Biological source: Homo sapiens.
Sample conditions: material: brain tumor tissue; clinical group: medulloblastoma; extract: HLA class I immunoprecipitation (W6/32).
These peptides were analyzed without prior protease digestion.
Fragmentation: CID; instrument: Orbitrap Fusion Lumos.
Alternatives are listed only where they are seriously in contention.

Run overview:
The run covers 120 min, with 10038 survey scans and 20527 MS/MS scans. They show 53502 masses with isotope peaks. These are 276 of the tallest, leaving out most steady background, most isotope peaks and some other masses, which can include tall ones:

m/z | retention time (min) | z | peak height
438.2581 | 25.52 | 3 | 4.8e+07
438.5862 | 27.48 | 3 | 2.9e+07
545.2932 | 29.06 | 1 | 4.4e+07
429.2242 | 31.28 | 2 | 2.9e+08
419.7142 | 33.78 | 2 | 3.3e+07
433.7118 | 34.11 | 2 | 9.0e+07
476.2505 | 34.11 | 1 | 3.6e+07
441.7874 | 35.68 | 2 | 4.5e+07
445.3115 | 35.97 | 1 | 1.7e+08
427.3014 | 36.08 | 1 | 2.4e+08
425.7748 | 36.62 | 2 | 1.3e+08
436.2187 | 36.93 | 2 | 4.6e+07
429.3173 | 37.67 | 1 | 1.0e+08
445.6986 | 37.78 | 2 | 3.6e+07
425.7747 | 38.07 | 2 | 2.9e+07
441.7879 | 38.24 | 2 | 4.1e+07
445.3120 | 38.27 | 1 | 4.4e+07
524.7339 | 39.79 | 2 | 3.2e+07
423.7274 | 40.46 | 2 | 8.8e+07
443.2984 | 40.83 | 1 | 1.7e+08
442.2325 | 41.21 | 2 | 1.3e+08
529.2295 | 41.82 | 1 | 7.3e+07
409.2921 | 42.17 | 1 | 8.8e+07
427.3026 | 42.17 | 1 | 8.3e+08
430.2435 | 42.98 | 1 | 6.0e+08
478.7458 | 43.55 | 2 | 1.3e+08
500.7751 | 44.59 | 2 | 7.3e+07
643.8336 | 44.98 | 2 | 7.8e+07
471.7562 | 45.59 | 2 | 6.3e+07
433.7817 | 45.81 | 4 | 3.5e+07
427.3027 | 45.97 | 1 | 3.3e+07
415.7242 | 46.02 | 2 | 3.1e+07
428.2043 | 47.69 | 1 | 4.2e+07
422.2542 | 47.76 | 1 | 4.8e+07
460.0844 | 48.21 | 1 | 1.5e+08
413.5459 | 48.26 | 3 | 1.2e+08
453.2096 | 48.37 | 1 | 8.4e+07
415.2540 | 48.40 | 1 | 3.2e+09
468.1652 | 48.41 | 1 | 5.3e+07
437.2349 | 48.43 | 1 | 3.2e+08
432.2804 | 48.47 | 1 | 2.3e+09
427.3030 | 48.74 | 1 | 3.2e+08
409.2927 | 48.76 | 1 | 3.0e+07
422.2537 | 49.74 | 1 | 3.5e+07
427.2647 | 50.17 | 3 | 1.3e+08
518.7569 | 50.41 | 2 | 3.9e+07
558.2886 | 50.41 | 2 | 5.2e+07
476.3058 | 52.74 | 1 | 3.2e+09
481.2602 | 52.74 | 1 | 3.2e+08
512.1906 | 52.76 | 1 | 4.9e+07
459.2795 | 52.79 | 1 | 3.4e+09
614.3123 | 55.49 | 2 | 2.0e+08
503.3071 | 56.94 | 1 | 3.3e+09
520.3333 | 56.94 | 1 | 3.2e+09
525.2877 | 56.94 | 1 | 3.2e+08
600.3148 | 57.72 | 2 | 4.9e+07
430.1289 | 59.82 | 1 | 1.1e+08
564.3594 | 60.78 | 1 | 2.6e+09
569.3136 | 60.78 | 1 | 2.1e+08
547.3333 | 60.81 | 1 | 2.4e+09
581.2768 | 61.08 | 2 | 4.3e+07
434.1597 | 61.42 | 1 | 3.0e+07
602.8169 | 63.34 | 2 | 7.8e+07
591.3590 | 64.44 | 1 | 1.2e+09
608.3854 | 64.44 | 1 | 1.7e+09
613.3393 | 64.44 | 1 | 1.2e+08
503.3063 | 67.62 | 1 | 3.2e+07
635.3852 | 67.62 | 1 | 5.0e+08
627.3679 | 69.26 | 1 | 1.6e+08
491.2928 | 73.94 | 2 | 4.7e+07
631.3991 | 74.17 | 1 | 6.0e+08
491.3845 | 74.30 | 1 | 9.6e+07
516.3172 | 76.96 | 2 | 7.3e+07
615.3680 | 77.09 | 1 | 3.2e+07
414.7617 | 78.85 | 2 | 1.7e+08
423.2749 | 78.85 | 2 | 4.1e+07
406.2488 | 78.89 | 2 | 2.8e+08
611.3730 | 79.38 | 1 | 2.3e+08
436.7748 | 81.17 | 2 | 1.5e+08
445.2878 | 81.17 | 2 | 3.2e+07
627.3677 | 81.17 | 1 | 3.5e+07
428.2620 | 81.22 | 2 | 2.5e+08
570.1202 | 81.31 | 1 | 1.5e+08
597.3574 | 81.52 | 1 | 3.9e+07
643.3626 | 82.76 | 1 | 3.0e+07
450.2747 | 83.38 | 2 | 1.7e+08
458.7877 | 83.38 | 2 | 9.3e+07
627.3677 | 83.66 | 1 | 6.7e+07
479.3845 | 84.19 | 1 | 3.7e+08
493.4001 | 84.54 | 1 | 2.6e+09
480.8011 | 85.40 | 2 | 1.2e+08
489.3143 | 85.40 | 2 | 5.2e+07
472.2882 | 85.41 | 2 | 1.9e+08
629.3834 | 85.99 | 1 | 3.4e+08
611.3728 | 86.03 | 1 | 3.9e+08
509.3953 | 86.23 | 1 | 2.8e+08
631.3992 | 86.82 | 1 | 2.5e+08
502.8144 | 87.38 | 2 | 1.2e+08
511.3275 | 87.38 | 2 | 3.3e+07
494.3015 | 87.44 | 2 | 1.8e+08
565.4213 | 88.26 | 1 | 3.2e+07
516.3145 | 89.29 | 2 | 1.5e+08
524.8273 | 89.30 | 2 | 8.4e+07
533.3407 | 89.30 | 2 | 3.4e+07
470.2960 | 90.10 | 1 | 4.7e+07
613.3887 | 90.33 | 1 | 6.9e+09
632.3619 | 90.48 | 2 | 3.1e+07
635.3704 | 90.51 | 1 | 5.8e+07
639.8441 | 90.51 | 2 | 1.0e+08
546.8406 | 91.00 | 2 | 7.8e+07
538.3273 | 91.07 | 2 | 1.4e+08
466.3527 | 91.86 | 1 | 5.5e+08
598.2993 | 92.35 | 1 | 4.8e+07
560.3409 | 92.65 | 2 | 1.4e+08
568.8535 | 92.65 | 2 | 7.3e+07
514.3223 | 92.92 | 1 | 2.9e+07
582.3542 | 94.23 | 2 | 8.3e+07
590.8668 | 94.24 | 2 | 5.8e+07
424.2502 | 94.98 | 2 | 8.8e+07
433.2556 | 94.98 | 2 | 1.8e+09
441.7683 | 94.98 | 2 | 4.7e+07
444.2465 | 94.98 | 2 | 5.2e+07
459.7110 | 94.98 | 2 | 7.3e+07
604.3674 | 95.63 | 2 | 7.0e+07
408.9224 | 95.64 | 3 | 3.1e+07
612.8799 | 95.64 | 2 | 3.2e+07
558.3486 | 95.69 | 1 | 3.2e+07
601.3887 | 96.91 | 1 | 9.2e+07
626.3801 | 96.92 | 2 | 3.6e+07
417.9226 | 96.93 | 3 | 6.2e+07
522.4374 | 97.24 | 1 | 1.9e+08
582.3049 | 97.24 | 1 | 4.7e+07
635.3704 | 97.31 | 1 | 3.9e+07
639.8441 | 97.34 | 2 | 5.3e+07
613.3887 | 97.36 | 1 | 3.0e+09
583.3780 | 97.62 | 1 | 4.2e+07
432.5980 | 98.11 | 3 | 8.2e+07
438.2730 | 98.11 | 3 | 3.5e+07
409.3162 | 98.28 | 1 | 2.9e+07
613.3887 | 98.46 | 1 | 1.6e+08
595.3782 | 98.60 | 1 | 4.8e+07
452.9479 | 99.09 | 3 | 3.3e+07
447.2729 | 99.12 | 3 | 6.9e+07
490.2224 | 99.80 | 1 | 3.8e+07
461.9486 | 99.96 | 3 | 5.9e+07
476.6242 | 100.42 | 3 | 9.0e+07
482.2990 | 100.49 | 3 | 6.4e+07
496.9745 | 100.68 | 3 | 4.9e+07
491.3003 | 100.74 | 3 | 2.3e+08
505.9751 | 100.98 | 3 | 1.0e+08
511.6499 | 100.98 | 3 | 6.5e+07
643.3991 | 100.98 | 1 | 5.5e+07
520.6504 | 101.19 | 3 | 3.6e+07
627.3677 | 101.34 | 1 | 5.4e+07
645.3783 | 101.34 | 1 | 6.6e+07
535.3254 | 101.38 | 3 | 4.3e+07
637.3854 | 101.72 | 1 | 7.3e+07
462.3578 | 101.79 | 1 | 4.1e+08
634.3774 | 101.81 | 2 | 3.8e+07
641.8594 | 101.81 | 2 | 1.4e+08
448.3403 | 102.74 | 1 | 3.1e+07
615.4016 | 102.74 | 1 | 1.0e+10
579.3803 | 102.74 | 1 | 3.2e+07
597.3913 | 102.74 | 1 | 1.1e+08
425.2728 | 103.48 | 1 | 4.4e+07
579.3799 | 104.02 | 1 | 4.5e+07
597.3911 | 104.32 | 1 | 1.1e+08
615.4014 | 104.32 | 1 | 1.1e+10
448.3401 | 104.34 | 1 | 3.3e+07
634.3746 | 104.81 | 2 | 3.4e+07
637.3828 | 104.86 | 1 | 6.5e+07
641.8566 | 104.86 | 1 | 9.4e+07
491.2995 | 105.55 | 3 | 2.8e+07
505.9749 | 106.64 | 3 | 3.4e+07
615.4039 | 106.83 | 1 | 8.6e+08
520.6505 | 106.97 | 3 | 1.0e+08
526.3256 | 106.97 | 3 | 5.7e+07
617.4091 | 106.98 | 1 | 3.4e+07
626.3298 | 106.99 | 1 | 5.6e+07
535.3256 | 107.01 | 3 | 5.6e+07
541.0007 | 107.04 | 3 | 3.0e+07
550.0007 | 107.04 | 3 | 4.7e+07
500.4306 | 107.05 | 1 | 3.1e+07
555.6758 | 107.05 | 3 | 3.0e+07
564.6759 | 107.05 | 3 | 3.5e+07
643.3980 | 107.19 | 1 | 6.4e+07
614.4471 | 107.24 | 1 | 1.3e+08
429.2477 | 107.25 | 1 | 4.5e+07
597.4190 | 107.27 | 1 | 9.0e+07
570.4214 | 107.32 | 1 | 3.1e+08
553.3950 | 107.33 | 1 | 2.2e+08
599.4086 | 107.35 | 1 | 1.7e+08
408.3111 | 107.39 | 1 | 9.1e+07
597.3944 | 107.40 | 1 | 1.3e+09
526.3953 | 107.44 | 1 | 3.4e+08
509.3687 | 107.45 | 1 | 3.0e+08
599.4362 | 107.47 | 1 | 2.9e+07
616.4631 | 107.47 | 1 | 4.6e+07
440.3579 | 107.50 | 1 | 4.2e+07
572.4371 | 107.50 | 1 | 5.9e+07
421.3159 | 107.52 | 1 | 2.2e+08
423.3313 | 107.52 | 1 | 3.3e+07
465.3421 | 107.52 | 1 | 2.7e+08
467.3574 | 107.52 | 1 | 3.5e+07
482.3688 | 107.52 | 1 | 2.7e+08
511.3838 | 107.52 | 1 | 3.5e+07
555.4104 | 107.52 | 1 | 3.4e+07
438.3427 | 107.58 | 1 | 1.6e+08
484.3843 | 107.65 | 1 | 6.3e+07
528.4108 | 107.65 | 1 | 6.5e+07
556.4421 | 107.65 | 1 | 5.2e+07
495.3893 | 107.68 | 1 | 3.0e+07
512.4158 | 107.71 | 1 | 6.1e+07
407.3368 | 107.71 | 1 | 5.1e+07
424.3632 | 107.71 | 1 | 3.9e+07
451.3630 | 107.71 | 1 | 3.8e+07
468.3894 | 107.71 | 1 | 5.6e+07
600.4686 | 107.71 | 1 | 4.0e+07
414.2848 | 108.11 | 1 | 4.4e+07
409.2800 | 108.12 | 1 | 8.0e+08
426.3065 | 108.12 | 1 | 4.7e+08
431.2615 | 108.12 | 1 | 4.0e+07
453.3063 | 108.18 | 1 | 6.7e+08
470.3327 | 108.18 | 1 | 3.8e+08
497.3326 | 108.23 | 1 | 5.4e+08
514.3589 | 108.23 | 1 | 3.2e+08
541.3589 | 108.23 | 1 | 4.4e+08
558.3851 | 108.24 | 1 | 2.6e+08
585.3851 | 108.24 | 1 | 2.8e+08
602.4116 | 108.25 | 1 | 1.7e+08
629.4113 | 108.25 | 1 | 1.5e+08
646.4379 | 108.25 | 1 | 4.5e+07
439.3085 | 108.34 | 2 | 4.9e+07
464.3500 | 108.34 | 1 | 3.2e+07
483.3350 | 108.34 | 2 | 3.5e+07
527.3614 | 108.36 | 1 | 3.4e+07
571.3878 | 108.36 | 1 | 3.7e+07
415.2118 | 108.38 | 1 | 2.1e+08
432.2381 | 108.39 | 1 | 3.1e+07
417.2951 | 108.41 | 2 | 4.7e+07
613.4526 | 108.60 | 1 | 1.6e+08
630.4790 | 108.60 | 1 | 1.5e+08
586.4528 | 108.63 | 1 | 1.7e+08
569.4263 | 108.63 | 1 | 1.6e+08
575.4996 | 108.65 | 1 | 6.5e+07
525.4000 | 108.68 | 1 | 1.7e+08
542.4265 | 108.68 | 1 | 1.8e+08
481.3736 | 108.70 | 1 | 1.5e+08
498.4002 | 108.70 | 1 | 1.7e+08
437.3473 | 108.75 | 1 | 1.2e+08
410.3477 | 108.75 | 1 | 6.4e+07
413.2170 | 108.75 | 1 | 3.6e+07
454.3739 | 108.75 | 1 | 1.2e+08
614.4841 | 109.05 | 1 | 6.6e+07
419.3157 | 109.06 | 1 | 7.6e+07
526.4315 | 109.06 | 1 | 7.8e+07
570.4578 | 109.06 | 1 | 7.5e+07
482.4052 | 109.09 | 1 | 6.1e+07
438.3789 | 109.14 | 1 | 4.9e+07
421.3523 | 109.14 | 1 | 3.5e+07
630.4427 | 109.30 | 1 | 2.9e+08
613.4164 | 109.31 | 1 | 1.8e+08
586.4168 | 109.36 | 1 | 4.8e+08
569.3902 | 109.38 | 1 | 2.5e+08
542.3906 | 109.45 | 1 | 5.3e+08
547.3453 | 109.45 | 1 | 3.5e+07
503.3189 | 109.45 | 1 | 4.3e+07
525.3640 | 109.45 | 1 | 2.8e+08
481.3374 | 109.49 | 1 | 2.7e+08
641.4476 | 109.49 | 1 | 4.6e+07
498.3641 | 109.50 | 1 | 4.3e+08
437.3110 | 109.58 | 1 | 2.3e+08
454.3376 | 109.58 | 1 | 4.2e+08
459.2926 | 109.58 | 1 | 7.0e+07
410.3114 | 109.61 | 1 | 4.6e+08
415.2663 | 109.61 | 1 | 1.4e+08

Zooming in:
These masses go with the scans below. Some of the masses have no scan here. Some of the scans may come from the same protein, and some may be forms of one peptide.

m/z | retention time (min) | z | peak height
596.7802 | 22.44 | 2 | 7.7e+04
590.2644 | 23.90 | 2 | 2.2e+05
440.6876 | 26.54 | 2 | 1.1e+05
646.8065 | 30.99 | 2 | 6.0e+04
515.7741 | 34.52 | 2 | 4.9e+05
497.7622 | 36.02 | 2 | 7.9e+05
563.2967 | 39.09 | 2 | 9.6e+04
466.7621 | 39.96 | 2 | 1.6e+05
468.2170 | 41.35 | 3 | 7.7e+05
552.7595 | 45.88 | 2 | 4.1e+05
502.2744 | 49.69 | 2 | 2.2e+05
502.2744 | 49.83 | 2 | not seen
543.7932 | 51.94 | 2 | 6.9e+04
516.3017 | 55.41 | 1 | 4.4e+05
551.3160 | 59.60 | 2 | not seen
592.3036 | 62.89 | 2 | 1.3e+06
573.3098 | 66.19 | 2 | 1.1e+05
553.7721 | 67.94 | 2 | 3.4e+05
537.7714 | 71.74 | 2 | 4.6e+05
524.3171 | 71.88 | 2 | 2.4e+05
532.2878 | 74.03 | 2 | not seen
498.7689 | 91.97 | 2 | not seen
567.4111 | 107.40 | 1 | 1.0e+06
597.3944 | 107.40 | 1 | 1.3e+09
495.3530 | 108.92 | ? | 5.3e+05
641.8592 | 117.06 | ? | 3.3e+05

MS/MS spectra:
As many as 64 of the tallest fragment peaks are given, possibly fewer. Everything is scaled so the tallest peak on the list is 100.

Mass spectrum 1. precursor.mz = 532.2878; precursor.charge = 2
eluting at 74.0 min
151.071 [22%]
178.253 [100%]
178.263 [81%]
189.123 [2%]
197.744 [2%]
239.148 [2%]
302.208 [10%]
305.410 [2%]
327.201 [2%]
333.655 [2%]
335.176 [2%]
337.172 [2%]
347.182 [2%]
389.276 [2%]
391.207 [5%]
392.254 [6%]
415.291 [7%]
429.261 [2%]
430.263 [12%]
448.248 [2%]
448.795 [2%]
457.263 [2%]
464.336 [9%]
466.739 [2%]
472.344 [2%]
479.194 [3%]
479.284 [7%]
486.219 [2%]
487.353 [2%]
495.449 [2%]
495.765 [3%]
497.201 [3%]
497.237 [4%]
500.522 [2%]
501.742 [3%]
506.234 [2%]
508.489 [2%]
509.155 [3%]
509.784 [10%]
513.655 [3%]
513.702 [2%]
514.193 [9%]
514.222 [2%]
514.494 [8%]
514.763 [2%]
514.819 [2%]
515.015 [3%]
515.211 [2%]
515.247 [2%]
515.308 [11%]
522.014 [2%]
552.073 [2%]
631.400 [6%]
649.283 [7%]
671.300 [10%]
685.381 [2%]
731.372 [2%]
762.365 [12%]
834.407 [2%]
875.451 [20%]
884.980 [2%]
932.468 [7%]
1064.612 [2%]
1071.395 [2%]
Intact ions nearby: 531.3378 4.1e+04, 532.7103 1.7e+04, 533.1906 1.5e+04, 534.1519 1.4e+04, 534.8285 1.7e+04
Peak assignments: 189.123 [y2] | 302.208 [y3] | 415.291 [y4] | 486.219 [b4] | 649.283 [b5] | 762.365 [b6] | 875.451 [b7] | 932.468 [b8]
Plausible peptides: {"IENEYIIGL": "90%"}
From: F-box/LRR-repeat protein 5 (FBXL5, Q9UKA1)

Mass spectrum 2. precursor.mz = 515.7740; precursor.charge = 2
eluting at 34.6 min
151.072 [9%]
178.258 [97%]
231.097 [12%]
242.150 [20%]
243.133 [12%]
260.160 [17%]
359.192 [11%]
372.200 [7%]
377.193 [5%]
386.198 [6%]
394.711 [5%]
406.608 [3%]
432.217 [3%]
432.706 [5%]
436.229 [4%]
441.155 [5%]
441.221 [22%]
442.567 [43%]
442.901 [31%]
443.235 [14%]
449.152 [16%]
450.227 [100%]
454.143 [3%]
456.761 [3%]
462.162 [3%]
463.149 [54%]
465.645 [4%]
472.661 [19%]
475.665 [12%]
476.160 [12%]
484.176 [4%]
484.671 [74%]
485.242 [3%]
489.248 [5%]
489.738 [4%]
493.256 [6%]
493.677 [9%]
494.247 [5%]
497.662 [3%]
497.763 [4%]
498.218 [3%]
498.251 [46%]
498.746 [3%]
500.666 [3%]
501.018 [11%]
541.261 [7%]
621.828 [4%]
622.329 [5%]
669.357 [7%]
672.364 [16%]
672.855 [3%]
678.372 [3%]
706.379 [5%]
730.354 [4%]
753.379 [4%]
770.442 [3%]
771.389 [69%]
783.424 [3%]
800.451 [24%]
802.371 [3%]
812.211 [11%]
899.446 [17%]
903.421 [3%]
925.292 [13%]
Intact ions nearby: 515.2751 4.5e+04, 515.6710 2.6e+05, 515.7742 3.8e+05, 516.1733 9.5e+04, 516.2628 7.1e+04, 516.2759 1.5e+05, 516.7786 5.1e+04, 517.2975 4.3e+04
Peak assignments: 260.160 [y2] | 800.451 [y7] | 231.097 [b2] | 359.192 [b3] | 771.389 [b7] | 386.198 [b7++] | 899.446 [b8] | 450.227 [b8++] | 242.150 [y2-H2O] | 243.133 [y2-NH3] | 783.424 [y7-NH3] | 753.379 [b7-H2O] | 377.193 [b7-H2O++] | 441.221 [b8-H2O++] | 541.261 [internal PDTVQ]
Plausible peptides: {"TEKPDTVQL": "99%"}
From: A-kinase anchor protein 12 (AKAP12, Q02952)

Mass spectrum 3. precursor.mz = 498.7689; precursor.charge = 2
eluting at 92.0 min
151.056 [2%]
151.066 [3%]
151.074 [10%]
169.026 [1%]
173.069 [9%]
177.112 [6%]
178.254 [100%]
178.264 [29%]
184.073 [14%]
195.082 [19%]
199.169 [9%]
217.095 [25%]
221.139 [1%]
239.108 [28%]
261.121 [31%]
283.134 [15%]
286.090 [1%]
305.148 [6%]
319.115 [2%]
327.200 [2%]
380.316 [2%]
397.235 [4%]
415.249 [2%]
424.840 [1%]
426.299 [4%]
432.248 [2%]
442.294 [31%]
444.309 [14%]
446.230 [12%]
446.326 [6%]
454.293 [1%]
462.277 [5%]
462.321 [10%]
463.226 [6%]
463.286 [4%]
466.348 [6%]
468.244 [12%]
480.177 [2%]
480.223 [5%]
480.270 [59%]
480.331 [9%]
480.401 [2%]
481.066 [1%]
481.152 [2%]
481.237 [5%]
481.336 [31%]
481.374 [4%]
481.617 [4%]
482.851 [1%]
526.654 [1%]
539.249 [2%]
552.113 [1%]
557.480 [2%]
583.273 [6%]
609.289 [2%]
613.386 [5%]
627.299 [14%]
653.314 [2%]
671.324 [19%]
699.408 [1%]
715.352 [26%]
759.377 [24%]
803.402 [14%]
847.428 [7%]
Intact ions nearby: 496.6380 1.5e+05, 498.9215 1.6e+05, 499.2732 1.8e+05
Peak assignments: nothing assigned
Plausible peptides: no confident match

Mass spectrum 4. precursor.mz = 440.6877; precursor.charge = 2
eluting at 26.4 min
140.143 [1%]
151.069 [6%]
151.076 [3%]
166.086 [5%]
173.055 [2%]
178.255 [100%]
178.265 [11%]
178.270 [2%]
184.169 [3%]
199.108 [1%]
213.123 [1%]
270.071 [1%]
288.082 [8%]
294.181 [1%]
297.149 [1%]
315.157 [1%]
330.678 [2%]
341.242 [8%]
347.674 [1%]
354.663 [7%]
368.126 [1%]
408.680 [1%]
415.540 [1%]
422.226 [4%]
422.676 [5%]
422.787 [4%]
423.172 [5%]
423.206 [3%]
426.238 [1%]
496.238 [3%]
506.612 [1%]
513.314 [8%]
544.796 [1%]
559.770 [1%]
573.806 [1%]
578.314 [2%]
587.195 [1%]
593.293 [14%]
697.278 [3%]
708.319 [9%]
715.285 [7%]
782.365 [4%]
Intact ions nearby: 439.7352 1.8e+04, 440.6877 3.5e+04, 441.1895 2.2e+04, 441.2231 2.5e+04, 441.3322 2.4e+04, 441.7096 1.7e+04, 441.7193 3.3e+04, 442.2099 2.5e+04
Peak assignments: 166.086 [y1] | 294.181 [y2] | 496.238 [y4] | 593.293 [y5] | 297.149 [y5++] | 708.319 [y6] | 354.663 [y6++] | 173.055 [b2] | 288.082 [b3] | 587.195 [b6] | 715.285 [b7] | 270.071 [b3-H2O] | 697.278 [b7-H2O]
Plausible peptides: {"GDDPSDKF": "99%"}
From: Fibrinogen gamma chain (FGG, P02679)

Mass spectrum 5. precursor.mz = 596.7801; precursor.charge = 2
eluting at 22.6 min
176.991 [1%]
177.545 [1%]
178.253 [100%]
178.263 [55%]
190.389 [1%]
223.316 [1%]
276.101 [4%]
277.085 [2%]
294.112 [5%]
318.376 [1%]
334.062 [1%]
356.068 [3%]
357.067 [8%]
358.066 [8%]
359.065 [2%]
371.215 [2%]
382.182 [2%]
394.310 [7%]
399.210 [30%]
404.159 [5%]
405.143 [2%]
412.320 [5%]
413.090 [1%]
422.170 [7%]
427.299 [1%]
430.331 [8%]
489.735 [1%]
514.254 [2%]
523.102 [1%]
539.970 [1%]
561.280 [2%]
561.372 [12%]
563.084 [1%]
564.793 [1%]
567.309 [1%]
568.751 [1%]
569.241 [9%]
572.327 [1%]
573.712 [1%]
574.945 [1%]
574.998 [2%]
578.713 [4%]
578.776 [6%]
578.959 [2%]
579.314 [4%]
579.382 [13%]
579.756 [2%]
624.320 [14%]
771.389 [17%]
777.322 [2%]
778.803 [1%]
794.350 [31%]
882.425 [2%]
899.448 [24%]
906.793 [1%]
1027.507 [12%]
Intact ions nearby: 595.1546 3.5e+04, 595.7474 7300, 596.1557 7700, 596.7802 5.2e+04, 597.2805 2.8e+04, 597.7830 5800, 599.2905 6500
Peak assignments: 294.112 [y2] | 422.170 [y3] | 569.241 [y4] | 794.350 [y6] | 399.210 [b3] | 624.320 [b5] | 771.389 [b6] | 899.448 [b7] | 1027.507 [b8] | 514.254 [b8++] | 276.101 [y2-H2O] | 277.085 [y2-NH3] | 404.159 [y3-H2O] | 405.143 [y3-NH3] | 777.322 [y6-NH3] | 382.182 [b3-NH3] | 882.425 [b7-NH3] | 371.215 [a3]
Plausible peptides: {"RNQPQFQQM(+15.99)": "99%"}
From: UV excision repair protein RAD23 homolog B (RAD23B, P54727)

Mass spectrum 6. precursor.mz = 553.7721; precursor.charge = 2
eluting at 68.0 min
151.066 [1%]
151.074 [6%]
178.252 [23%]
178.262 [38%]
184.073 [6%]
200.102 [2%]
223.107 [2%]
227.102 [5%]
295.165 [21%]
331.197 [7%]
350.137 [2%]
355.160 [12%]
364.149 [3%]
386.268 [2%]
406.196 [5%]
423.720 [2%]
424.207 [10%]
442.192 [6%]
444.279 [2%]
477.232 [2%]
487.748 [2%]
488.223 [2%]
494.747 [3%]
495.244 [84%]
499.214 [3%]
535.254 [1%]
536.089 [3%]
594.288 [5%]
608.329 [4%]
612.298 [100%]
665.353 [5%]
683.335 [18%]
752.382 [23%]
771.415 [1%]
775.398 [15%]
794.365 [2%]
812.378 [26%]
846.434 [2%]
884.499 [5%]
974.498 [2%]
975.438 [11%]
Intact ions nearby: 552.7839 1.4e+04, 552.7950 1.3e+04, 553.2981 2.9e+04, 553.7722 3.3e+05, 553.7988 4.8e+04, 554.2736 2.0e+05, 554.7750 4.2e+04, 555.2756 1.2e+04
Peak assignments: 295.165 [y2] | 424.207 [y3] | 495.244 [y4] | 608.329 [y5] | 665.353 [y6] | 752.382 [y7] | 355.160 [b4] | 442.192 [b5] | 499.214 [b6] | 612.298 [b7] | 683.335 [b8] | 812.378 [b9] | 975.438 [b10] | 406.196 [y3-H2O] | 477.232 [y4-H2O] | 594.288 [b7-H2O] | 794.365 [b9-H2O] | 227.102 [internal PE] | 364.149 [internal AEY]
Plausible peptides: {"GAPESGLAEYL": "99%"}
From: Ferritin heavy chain (FTH1, P02794)

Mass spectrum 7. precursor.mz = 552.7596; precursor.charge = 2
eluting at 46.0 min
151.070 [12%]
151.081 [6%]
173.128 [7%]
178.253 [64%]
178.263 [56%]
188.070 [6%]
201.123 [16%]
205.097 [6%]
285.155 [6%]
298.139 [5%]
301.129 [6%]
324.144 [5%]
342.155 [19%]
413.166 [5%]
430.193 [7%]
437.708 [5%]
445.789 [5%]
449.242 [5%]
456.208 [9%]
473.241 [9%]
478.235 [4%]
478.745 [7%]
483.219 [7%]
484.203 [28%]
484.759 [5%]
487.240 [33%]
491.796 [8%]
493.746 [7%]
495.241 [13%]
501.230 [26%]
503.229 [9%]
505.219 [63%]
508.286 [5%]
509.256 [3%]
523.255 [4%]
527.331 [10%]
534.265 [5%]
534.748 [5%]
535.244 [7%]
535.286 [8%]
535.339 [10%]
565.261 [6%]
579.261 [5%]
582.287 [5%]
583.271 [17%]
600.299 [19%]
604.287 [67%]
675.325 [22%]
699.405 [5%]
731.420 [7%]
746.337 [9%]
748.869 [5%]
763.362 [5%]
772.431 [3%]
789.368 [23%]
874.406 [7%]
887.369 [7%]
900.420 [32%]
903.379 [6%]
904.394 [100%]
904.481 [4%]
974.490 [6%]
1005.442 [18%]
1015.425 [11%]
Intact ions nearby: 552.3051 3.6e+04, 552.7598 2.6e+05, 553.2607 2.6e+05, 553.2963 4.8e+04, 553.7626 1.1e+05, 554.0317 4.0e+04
Peak assignments: 205.097 [y1] | 342.155 [y2] | 505.219 [y3] | 604.287 [y4] | 675.325 [y5] | 789.368 [y6] | 904.394 [y7] | 1005.442 [y8] | 503.229 [y8++] | 201.123 [b2] | 430.193 [b4] | 501.230 [b5] | 600.299 [b6] | 763.362 [b7] | 900.420 [b8] | 324.144 [y2-H2O] | 887.369 [y7-NH3] | 298.139 [b3-H2O] | 413.166 [b4-NH3] | 483.219 [b5-H2O] | 484.203 [b5-NH3] | 582.287 [b6-H2O] | 583.271 [b6-NH3] | 746.337 [b7-NH3] | 173.128 [a2] | 285.155 [internal NAV] | 301.129 [internal YH]
Plausible peptides: {"VTDNAVYHW": "99%"}
From: Clathrin heavy chain 1 (CLTC, Q00610)

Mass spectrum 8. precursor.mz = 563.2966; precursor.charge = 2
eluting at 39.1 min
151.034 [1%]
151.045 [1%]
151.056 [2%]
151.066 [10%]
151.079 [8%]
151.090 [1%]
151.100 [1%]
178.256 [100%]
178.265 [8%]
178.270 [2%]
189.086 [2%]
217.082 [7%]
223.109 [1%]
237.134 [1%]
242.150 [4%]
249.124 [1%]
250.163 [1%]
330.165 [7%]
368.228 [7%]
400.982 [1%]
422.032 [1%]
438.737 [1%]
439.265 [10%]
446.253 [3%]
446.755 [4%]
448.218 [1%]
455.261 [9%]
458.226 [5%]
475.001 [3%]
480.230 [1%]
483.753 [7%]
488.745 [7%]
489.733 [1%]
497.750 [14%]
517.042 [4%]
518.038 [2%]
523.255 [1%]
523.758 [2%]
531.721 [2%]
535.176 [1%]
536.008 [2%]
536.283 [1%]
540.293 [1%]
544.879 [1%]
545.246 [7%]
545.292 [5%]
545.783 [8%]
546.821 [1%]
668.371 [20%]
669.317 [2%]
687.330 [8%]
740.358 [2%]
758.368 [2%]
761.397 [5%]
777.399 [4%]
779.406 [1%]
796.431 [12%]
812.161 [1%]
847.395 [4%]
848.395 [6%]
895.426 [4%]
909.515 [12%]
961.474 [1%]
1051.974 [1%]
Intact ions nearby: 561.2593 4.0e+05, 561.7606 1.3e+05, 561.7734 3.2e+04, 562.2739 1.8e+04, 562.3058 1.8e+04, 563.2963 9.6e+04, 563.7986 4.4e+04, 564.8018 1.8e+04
Peak assignments: 368.228 [y3] | 439.265 [y4] | 668.371 [y6] | 796.431 [y7] | 909.515 [y8] | 455.261 [y8++] | 217.082 [b2] | 330.165 [b3] | 458.226 [b4] | 687.330 [b6] | 758.368 [b7] | 895.426 [b8] | 448.218 [b8++] | 497.750 [b9++] | 779.406 [y7-NH3] | 446.253 [y8-H2O++] | 669.317 [b6-H2O] | 740.358 [b7-H2O] | 488.745 [b9-H2O++] | 189.086 [a2]
Plausible peptides: {"SELQTQAHVI": "99%"}
From: A-kinase anchor protein 12 (AKAP12, Q02952)

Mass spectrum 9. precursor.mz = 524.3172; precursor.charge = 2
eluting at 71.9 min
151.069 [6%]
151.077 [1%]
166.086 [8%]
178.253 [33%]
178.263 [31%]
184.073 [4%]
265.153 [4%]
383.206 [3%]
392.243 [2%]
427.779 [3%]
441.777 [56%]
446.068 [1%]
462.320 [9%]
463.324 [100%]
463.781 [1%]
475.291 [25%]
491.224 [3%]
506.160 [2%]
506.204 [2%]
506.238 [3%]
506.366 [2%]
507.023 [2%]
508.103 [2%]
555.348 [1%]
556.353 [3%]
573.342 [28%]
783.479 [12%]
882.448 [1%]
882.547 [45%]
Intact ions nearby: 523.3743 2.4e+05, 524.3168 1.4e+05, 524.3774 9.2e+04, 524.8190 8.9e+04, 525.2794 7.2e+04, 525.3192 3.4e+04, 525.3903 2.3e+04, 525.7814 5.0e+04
Peak assignments: 166.086 [y1] | 265.153 [y2] | 475.291 [y4] | 573.342 [b5] | 783.479 [b7] | 392.243 [b7++] | 882.547 [b8] | 441.777 [b8++]
Plausible peptides: {"KLM(+15.99)AIPLVF": "90%"}
From: Complex I assembly factor TMEM126B, mitochondrial (TMEM126B, Q8IUX1)

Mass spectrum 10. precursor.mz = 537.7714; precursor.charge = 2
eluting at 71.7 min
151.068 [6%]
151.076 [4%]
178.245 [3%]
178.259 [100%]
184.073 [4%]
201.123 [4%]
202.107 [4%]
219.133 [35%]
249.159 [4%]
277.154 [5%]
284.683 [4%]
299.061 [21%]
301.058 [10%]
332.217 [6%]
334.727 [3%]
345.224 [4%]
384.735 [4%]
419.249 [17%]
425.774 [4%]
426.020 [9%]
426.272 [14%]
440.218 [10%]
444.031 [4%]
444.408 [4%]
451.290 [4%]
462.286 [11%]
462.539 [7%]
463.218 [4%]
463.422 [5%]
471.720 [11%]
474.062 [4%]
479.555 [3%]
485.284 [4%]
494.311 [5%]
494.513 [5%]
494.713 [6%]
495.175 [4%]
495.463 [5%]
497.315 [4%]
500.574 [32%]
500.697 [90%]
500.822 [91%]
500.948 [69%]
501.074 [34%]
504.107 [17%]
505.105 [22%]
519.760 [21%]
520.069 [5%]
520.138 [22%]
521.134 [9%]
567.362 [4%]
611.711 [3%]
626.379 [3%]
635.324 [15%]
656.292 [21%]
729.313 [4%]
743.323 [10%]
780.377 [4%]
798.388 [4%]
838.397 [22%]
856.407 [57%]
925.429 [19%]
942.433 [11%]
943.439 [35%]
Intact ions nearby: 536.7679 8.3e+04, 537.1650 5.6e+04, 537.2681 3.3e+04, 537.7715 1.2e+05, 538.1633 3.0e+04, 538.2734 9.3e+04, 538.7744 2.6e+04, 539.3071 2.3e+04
Peak assignments: 219.133 [y2] | 332.217 [y3] | 419.249 [y4] | 635.324 [y6] | 798.388 [y7] | 277.154 [b2] | 440.218 [b3] | 656.292 [b5] | 743.323 [b6] | 856.407 [b7] | 943.439 [b8] | 201.123 [y2-H2O] | 780.377 [y7-H2O] | 838.397 [b7-H2O] | 925.429 [b8-H2O] | 249.159 [a2]
Plausible peptides: {"YLYTDSISL": "99%"}
From: RCC1 and BTB domain-containing protein 2 (RCBTB2, O95199)

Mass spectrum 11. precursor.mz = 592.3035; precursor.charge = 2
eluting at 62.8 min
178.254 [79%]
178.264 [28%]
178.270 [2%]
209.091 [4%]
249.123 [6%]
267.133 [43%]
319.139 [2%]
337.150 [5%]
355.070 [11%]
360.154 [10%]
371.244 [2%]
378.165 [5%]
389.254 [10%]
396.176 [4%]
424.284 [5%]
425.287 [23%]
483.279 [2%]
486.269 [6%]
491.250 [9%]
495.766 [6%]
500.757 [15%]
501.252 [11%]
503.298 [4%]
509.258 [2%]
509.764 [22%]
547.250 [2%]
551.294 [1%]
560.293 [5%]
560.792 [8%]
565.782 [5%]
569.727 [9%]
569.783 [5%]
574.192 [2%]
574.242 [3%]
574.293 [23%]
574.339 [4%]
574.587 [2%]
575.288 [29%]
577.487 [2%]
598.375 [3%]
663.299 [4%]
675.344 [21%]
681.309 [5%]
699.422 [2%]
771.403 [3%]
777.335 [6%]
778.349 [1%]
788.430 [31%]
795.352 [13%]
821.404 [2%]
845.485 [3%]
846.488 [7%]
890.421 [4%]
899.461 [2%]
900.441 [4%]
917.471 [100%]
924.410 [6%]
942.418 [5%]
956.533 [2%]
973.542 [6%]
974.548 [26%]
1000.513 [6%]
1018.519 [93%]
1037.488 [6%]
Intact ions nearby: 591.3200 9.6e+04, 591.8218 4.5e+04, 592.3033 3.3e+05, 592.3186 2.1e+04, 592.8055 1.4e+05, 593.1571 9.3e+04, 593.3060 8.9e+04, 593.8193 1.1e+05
Peak assignments: 267.133 [y2] | 396.176 [y3] | 509.258 [y4] | 681.309 [y6] | 795.352 [y7] | 942.418 [y8] | 389.254 [b3] | 503.298 [b4] | 675.344 [b6] | 788.430 [b7] | 917.471 [b8] | 1018.519 [b9] | 509.764 [b9++] | 249.123 [y2-H2O] | 378.165 [y3-H2O] | 491.250 [y4-H2O] | 663.299 [y6-H2O] | 777.335 [y7-H2O] | 924.410 [y8-H2O] | 1037.488 [y9-H2O] | 371.244 [b3-H2O] | 486.269 [b4-NH3] | 771.403 [b7-NH3] | 899.461 [b8-H2O] | 900.441 [b8-NH3] | 1000.513 [b9-H2O] | 500.757 [b9-H2O++] | 501.252 [b9-NH3++] | 319.139 [internal FNG]
Plausible peptides: {"KLFNGDLETF": "99%"}
From: SLIT-ROBO Rho GTPase-activating protein 1 (SRGAP1, Q7Z6B7)

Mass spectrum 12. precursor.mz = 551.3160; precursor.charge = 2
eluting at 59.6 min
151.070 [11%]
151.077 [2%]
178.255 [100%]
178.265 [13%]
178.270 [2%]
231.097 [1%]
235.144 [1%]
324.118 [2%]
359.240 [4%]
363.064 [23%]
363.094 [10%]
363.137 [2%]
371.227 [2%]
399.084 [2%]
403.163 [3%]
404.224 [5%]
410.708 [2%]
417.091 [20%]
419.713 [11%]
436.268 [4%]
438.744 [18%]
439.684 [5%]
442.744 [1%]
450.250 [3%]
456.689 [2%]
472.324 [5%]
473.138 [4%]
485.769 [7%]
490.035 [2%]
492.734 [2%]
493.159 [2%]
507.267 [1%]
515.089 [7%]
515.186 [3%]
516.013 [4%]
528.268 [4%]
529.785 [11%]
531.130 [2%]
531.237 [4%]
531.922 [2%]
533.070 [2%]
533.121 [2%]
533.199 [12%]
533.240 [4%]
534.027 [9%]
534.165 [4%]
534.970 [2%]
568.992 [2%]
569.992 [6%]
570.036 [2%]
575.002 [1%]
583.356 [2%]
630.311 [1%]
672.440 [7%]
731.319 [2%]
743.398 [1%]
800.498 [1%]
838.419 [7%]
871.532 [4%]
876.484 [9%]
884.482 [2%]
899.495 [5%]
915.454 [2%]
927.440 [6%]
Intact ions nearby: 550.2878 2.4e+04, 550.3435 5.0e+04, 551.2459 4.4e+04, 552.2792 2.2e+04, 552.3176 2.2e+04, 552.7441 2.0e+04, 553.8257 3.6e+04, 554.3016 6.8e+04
Peak assignments: 359.240 [y3] | 472.324 [y4] | 672.440 [y6] | 800.498 [y7] | 871.532 [y8] | 436.268 [y8++] | 231.097 [b2] | 630.311 [b6] | 743.398 [b7] | 899.495 [b8] | 450.250 [b8++] | 485.769 [b9++]
Plausible peptides: {"TEAQSLLRAL": "90%"}
From: Ribosomal protein S6 kinase alpha-1 (RPS6KA1, Q15418)

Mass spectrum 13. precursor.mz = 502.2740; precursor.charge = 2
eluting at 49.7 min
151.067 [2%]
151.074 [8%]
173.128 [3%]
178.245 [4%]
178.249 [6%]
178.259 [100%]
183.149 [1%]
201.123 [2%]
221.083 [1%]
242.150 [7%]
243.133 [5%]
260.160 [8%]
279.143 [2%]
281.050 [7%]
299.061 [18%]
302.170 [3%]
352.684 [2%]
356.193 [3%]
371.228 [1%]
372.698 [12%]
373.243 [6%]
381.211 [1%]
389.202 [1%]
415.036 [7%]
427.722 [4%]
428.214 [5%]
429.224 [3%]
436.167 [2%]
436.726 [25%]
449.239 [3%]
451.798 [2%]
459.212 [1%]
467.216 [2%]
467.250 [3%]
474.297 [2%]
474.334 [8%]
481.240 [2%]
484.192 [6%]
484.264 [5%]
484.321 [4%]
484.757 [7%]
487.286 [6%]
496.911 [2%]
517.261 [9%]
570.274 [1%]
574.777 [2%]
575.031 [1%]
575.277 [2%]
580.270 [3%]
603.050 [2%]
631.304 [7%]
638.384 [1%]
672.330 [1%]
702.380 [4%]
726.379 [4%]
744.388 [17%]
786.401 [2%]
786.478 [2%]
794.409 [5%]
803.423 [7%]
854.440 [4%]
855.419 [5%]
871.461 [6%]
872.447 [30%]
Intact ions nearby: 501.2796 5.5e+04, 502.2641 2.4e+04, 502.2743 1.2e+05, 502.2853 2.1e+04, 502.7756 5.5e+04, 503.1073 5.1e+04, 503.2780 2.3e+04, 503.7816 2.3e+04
Peak assignments: 260.160 [y2] | 373.243 [y3] | 487.286 [y4] | 702.380 [y6] | 803.423 [y7] | 201.123 [b2] | 302.170 [b3] | 389.202 [b4] | 517.261 [b5] | 631.304 [b6] | 744.388 [b7] | 872.447 [b8] | 242.150 [y2-H2O] | 243.133 [y2-NH3] | 786.401 [y7-NH3] | 726.379 [b7-H2O] | 854.440 [b8-H2O] | 855.419 [b8-NH3] | 173.128 [a2] | 356.193 [internal QNL]
Plausible peptides: {"TVTSQNLQL": "99%"}
From: HLA class II histocompatibility antigen gamma chain (CD74, P04233)

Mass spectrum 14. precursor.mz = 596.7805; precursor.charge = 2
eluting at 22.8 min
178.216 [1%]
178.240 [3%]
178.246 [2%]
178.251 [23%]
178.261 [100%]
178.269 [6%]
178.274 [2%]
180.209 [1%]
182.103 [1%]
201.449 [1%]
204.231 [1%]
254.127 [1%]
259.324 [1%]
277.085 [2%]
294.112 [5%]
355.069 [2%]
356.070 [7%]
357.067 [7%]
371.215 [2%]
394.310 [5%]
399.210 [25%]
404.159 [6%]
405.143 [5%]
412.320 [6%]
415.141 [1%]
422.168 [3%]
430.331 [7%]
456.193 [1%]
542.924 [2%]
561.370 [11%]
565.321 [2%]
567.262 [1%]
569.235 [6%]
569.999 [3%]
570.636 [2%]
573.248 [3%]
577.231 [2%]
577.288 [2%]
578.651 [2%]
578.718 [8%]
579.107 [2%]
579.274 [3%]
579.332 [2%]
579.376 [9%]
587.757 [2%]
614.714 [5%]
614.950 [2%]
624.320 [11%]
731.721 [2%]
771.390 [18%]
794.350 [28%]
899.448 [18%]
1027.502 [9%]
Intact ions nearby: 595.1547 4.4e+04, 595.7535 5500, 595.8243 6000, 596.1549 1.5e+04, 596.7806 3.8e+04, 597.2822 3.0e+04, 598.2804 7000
Same precursor as scan 5 and at about the same time. The peaks in common include scan 5's b5, b6, b7, b8, y2, y3, y4 and y6.
Peak assignments: 294.112 [y2] | 422.168 [y3] | 569.235 [y4] | 794.350 [y6] | 399.210 [b3] | 624.320 [b5] | 771.390 [b6] | 899.448 [b7] | 1027.502 [b8] | 277.085 [y2-NH3] | 404.159 [y3-H2O] | 405.143 [y3-NH3] | 254.127 [b2-NH3] | 371.215 [a3]
Plausible peptides: {"RNQPQFQQM(+15.99)": "99%"}
From: UV excision repair protein RAD23 homolog B (RAD23B, P54727)

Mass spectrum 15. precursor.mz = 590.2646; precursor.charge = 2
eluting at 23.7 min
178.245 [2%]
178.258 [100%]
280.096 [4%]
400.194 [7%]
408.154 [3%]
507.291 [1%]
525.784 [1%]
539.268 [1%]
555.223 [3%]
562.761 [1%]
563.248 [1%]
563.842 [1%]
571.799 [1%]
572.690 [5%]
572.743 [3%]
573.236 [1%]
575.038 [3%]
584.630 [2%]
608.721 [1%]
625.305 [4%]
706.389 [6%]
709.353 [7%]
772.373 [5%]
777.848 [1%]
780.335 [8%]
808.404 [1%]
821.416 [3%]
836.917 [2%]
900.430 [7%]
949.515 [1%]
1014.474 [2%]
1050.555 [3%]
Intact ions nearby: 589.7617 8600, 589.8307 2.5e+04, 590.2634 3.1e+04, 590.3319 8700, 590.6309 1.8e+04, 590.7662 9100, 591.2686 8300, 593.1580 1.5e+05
Peak assignments: 280.096 [y2] | 408.154 [y3] | 555.223 [y4] | 780.335 [y6] | 400.194 [b3] | 625.305 [b5] | 772.373 [b6] | 900.430 [b7] | 1014.474 [b8]
Plausible peptides: {"RDQPQFQNM(+15.99)": "99%"}
From: UV excision repair protein RAD23 homolog A (RAD23A, P54725)

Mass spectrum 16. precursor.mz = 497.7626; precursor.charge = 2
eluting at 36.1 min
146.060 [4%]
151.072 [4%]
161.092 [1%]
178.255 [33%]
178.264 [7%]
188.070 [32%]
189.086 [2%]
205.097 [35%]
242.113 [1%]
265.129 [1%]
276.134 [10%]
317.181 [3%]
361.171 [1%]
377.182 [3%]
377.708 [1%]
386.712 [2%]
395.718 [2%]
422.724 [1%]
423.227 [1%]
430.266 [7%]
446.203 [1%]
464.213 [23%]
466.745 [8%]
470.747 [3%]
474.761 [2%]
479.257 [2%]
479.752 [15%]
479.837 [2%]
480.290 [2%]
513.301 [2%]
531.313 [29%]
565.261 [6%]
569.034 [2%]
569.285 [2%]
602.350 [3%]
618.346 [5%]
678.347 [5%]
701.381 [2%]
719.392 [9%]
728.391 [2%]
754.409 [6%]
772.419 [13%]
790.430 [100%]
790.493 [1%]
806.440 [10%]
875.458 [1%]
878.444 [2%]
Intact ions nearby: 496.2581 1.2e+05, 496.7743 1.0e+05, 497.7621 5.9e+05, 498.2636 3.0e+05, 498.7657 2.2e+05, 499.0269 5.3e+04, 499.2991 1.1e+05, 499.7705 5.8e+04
Peak assignments: 205.097 [y1] | 276.134 [y2] | 377.182 [y3] | 464.213 [y4] | 565.261 [y5] | 678.347 [y6] | 806.440 [y7] | 189.086 [b2] | 317.181 [b3] | 430.266 [b4] | 531.313 [b5] | 618.346 [b6] | 719.392 [b7] | 790.430 [b8] | 395.718 [b8++] | 446.203 [y4-H2O] | 875.458 [y8-H2O] | 513.301 [b5-H2O] | 701.381 [b7-H2O] | 772.419 [b8-H2O] | 386.712 [b8-H2O++] | 161.092 [a2] | 361.171 [internal TSTA]
Plausible peptides: {"TSKITSTAW": "99%"}
From: F-box/LRR-repeat protein 5 (FBXL5, Q9UKA1)

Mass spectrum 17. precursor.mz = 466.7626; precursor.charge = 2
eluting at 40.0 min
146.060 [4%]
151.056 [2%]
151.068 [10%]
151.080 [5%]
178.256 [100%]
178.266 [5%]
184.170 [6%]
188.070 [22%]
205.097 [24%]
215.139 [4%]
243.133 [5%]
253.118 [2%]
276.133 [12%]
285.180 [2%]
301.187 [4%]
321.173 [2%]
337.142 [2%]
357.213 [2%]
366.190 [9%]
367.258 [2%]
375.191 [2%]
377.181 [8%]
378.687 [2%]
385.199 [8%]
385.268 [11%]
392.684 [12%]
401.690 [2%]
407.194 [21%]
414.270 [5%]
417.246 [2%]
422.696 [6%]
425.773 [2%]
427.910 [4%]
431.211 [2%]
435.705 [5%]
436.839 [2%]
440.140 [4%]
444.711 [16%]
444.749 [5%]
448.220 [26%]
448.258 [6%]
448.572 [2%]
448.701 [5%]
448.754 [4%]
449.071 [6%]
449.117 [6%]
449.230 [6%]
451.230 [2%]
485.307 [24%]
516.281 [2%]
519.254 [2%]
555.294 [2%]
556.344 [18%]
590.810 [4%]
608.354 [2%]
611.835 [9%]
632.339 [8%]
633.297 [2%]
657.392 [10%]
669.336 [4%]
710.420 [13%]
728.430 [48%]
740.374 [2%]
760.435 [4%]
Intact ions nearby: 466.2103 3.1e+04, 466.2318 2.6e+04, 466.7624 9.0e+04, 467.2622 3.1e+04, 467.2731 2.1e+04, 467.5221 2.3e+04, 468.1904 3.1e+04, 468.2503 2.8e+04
Peak assignments: 205.097 [y1] | 276.133 [y2] | 377.181 [y3] | 448.220 [y4] | 519.254 [y5] | 632.339 [y6] | 760.435 [y7] | 301.187 [b3] | 414.270 [b4] | 485.307 [b5] | 556.344 [b6] | 657.392 [b7] | 728.430 [b8] | 710.420 [b8-H2O] | 357.213 [internal IAAT]
Plausible peptides: {"ATKIAATAW": "99%"}
From: Laminin subunit gamma-3 (LAMC3, Q9Y6N6)

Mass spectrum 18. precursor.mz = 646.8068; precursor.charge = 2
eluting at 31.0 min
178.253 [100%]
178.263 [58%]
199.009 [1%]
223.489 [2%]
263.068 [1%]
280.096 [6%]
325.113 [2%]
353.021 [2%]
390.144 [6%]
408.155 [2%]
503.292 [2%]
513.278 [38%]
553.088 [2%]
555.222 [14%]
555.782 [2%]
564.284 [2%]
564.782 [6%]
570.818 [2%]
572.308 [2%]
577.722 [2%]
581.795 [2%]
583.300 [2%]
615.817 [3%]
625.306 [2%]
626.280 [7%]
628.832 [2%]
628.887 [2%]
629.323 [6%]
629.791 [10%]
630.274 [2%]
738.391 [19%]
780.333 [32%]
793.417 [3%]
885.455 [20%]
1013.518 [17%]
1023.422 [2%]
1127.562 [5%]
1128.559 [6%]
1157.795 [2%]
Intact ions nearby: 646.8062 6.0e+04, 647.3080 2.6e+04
Compared with scan 15, the neutral mass is about 113.08 Da heavier. Recurring here: that scan's y2, y3, y4 and y6. Moved by the same mass: that scan's b3 to 513.278 (b4 here), b5 to 738.391 (b6 here), b6 to 885.455 (b7 here), b7 to 1013.518 (b8 here), b8 to 1127.562 (b9 here).
Peak assignments: 280.096 [y2] | 408.155 [y3] | 555.222 [y4] | 780.333 [y6] | 1023.422 [y8] | 513.278 [b4] | 738.391 [b6] | 885.455 [b7] | 1013.518 [b8] | 1127.562 [b9] | 564.284 [b9++] | 263.068 [y2-NH3] | 390.144 [y3-H2O] | 1128.559 [b9 M+1]
Plausible peptides: {"LRDQPQFQNM(+15.99)": "99%"}
From: UV excision repair protein RAD23 homolog A (RAD23A, P54725)

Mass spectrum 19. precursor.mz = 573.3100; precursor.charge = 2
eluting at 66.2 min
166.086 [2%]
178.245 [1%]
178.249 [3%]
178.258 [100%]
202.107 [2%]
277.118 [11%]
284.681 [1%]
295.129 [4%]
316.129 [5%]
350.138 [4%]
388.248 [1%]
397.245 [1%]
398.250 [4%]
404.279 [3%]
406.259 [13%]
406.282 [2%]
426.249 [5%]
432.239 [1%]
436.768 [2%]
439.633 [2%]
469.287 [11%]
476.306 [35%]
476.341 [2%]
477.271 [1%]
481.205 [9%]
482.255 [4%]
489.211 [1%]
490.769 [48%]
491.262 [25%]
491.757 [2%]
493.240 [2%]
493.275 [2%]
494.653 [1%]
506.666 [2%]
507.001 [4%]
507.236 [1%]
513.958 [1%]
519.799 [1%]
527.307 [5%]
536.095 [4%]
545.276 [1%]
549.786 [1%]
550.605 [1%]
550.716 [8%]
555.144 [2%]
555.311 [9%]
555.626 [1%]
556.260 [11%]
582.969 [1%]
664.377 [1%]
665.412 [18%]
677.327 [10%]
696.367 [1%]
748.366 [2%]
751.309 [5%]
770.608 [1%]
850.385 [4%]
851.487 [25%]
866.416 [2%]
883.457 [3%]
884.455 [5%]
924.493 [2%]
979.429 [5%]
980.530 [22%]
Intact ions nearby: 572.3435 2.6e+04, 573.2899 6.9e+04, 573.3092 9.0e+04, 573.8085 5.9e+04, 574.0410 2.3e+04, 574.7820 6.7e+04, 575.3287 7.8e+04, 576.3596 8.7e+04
Peak assignments: 166.086 [y1] | 295.129 [y2] | 481.205 [y3] | 677.327 [y5] | 748.366 [y6] | 398.250 [b3] | 469.287 [b4] | 665.412 [b6] | 851.487 [b7] | 426.249 [b7++] | 980.530 [b8] | 490.769 [b8++] | 277.118 [y2-H2O] | 482.255 [b8-NH3++]
Plausible peptides: {"RLQAPVWEF": "99%"}
From: Bis(monoacylglycero)phosphate synthase CLN5 (CLN5, O75503)

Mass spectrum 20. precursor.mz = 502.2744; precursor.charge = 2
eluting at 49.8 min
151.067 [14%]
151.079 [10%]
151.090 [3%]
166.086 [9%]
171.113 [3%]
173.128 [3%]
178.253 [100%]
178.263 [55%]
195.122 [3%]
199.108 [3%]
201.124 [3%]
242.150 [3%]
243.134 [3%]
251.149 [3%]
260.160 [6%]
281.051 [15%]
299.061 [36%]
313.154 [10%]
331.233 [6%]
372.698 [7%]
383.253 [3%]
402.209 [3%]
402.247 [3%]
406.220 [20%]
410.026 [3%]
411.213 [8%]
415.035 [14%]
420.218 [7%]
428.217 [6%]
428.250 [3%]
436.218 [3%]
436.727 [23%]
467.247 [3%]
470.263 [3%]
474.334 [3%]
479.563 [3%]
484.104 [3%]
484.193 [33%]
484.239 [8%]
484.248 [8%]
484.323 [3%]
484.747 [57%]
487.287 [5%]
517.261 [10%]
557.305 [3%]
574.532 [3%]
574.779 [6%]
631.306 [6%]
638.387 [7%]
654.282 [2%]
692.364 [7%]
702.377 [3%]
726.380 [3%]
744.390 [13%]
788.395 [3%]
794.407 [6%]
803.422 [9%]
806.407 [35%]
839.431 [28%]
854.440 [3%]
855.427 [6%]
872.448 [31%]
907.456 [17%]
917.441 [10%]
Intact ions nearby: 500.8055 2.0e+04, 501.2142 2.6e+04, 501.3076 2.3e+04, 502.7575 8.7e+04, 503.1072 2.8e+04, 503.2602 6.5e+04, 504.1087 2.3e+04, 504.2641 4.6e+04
The same precursor as scan 13 and at about the same time. Recurring here: scan 13's b5, b6, b7, b8, y2, y4, y6 and y7.
Peak assignments: 260.160 [y2] | 487.287 [y4] | 702.377 [y6] | 803.422 [y7] | 201.124 [b2] | 517.261 [b5] | 631.306 [b6] | 744.390 [b7] | 872.448 [b8] | 242.150 [y2-H2O] | 243.134 [y2-NH3] | 470.263 [y4-NH3] | 726.380 [b7-H2O] | 854.440 [b8-H2O] | 855.427 [b8-NH3] | 173.128 [a2]
Plausible peptides: {"TVTSQNLQL": "90%"}
From: HLA class II histocompatibility antigen gamma chain (CD74, P04233)

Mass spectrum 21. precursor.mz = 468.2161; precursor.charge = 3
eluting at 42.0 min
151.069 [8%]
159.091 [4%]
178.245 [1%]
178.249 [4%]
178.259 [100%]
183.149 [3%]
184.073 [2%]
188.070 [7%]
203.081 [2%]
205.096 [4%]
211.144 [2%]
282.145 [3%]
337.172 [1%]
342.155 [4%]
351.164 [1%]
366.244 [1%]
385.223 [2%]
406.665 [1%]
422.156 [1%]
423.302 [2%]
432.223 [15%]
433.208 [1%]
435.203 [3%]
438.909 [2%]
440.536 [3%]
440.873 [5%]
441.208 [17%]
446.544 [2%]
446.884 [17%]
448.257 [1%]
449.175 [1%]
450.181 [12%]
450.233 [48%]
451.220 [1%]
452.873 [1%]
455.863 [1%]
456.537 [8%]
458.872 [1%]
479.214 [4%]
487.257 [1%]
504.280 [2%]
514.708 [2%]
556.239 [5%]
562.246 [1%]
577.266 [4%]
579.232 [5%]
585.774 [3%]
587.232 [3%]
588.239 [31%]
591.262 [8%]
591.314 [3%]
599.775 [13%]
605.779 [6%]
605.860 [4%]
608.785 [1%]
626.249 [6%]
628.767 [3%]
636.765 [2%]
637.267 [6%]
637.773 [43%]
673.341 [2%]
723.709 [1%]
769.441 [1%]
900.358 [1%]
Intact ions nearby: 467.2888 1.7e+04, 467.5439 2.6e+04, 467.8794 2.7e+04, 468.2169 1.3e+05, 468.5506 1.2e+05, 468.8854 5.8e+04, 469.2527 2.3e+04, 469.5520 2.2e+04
Peak assignments: 205.096 [y1] | 342.155 [y2] | 479.214 [y3] | 626.249 [y4] | 406.665 [y5++] | 450.181 [y6++] | 514.708 [y7++] | 588.239 [y8++] | 637.773 [y9++] | 504.280 [b4] | 591.314 [b5] | 599.775 [b9++] | 562.246 [y4-CH4SO] | 556.239 [y8-CH4SO++] | 579.232 [y8-H2O++] | 628.767 [y9-H2O++] | 211.144 [b2-NH3] | 487.257 [b4-NH3] | 591.262 [b9-NH3++] | 446.884 [p-CH4SO+++] | 422.156 [internal M(+15.99)HH] | 159.091 [immonium W]
Plausible peptides: {"KVFESWM(+15.99)HHW": "99%"}
From: HLA class II histocompatibility antigen gamma chain (CD74, P04233)

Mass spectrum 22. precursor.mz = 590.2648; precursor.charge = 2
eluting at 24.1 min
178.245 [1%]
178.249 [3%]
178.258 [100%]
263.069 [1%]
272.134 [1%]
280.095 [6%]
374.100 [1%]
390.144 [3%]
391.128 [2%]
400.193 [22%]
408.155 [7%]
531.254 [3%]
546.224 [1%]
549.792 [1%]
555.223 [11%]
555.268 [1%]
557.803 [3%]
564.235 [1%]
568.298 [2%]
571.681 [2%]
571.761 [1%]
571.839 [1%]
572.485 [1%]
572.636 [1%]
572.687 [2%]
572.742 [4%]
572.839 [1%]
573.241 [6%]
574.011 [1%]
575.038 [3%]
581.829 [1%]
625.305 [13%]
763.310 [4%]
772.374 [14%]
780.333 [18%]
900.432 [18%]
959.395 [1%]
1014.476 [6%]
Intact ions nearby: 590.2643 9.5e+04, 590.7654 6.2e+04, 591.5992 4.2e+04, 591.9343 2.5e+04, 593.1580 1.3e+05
Same precursor as scan 15 and at about the same time. Shared peaks include that scan's b5, b6, b7, b8, y2, y3, y4 and y6.
Peak assignments: 280.095 [y2] | 408.155 [y3] | 555.223 [y4] | 780.333 [y6] | 272.134 [b2] | 400.193 [b3] | 625.305 [b5] | 772.374 [b6] | 900.432 [b7] | 1014.476 [b8] | 263.069 [y2-NH3] | 390.144 [y3-H2O] | 391.128 [y3-NH3] | 763.310 [y6-NH3]
Plausible peptides: {"RDQPQFQNM(+15.99)": "99%"}
From: UV excision repair protein RAD23 homolog A (RAD23A, P54725)

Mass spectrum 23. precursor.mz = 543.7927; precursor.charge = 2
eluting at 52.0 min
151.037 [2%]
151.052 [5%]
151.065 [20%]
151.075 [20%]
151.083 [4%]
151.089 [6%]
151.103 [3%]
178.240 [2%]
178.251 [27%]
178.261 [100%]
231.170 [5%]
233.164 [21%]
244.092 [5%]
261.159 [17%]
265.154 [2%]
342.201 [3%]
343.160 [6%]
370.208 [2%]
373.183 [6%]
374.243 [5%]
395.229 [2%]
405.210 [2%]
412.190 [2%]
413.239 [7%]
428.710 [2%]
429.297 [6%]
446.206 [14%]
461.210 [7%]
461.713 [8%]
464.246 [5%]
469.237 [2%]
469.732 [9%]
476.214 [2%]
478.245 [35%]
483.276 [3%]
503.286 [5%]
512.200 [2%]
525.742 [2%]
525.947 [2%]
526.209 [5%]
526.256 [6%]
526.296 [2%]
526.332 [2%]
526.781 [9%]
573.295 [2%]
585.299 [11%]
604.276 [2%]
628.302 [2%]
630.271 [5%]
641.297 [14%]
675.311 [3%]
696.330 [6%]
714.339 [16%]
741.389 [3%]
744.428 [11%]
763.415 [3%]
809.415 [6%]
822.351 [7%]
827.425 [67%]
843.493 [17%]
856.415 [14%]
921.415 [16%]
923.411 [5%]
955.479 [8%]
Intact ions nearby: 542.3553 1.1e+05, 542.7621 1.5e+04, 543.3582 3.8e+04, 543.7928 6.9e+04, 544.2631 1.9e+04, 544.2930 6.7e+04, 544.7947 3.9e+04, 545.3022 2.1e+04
Peak assignments: 231.170 [y2] | 744.428 [y6] | 843.493 [y7] | 244.092 [b2] | 343.160 [b3] | 628.302 [b5] | 741.389 [b6] | 856.415 [b7] | 428.710 [b7++] | 955.479 [b8] | 478.245 [b8++] | 413.239 [y7-H2O++] | 469.237 [b8-H2O++] | 469.732 [b8-NH3++]
Plausible peptides: {"NEVERLDVL": "99%"}
From: Dehydrogenase/reductase SDR family member 6 (BDH2, Q9BUT1)

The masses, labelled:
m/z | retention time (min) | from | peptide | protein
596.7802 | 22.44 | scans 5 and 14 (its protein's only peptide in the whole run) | RNQPQFQQM(+15.99) | RAD23B (rests on one peptide)
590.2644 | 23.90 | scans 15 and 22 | RDQPQFQNM(+15.99) | RAD23A
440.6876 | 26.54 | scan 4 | GDDPSDKF | FGG
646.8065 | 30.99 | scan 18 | LRDQPQFQNM(+15.99) | RAD23A
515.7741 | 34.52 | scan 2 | TEKPDTVQL | AKAP12
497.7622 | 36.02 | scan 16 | TSKITSTAW | FBXL5
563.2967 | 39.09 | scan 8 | SELQTQAHVI | AKAP12
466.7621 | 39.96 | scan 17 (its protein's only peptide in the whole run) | ATKIAATAW | LAMC3 (rests on one peptide)
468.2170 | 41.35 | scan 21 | KVFESWM(+15.99)HHW | CD74
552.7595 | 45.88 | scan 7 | VTDNAVYHW | CLTC
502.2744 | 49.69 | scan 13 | TVTSQNLQL | CD74
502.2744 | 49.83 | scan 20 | TVTSQNLQL | CD74
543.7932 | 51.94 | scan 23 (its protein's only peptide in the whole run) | NEVERLDVL | BDH2 (rests on one peptide)
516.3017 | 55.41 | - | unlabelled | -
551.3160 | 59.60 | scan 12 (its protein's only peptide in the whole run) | TEAQSLLRAL | RPS6KA1 (rests on one peptide)
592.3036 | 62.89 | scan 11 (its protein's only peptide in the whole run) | KLFNGDLETF | SRGAP1 (rests on one peptide)
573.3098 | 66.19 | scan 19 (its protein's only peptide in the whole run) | RLQAPVWEF | CLN5 (rests on one peptide)
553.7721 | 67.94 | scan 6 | GAPESGLAEYL | FTH1
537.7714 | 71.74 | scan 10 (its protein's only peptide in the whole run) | YLYTDSISL | RCBTB2 (rests on one peptide)
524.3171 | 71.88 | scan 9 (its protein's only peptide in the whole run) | KLM(+15.99)AIPLVF | TMEM126B (rests on one peptide)
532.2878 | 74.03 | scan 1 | IENEYIIGL | FBXL5
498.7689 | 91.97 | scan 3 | unlabelled | -
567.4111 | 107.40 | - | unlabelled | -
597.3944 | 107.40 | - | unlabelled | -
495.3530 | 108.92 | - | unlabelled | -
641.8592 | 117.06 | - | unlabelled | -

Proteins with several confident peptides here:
- Scans 1 and 16: 2 peptides of F-box/LRR-repeat protein 5 (FBXL5, Q9UKA1). These scans cover residues 60-68 and 423-431 of its 691 residues.
- Scans 2 and 8: 2 peptides of A-kinase anchor protein 12 (AKAP12, Q02952). These scans cover residues 190-198 and 1574-1583 of its 1782 residues.
- Scans 13, 20 and 21: 2 peptides of HLA class II histocompatibility antigen gamma chain (CD74, P04233). These scans cover residues 82-90 and 179-188 of its 296 residues.
- Scans 15, 18 and 22: 2 peptides of UV excision repair protein RAD23 homolog A (RAD23A, P54725). These scans cover residues 235-244 of its 363 residues.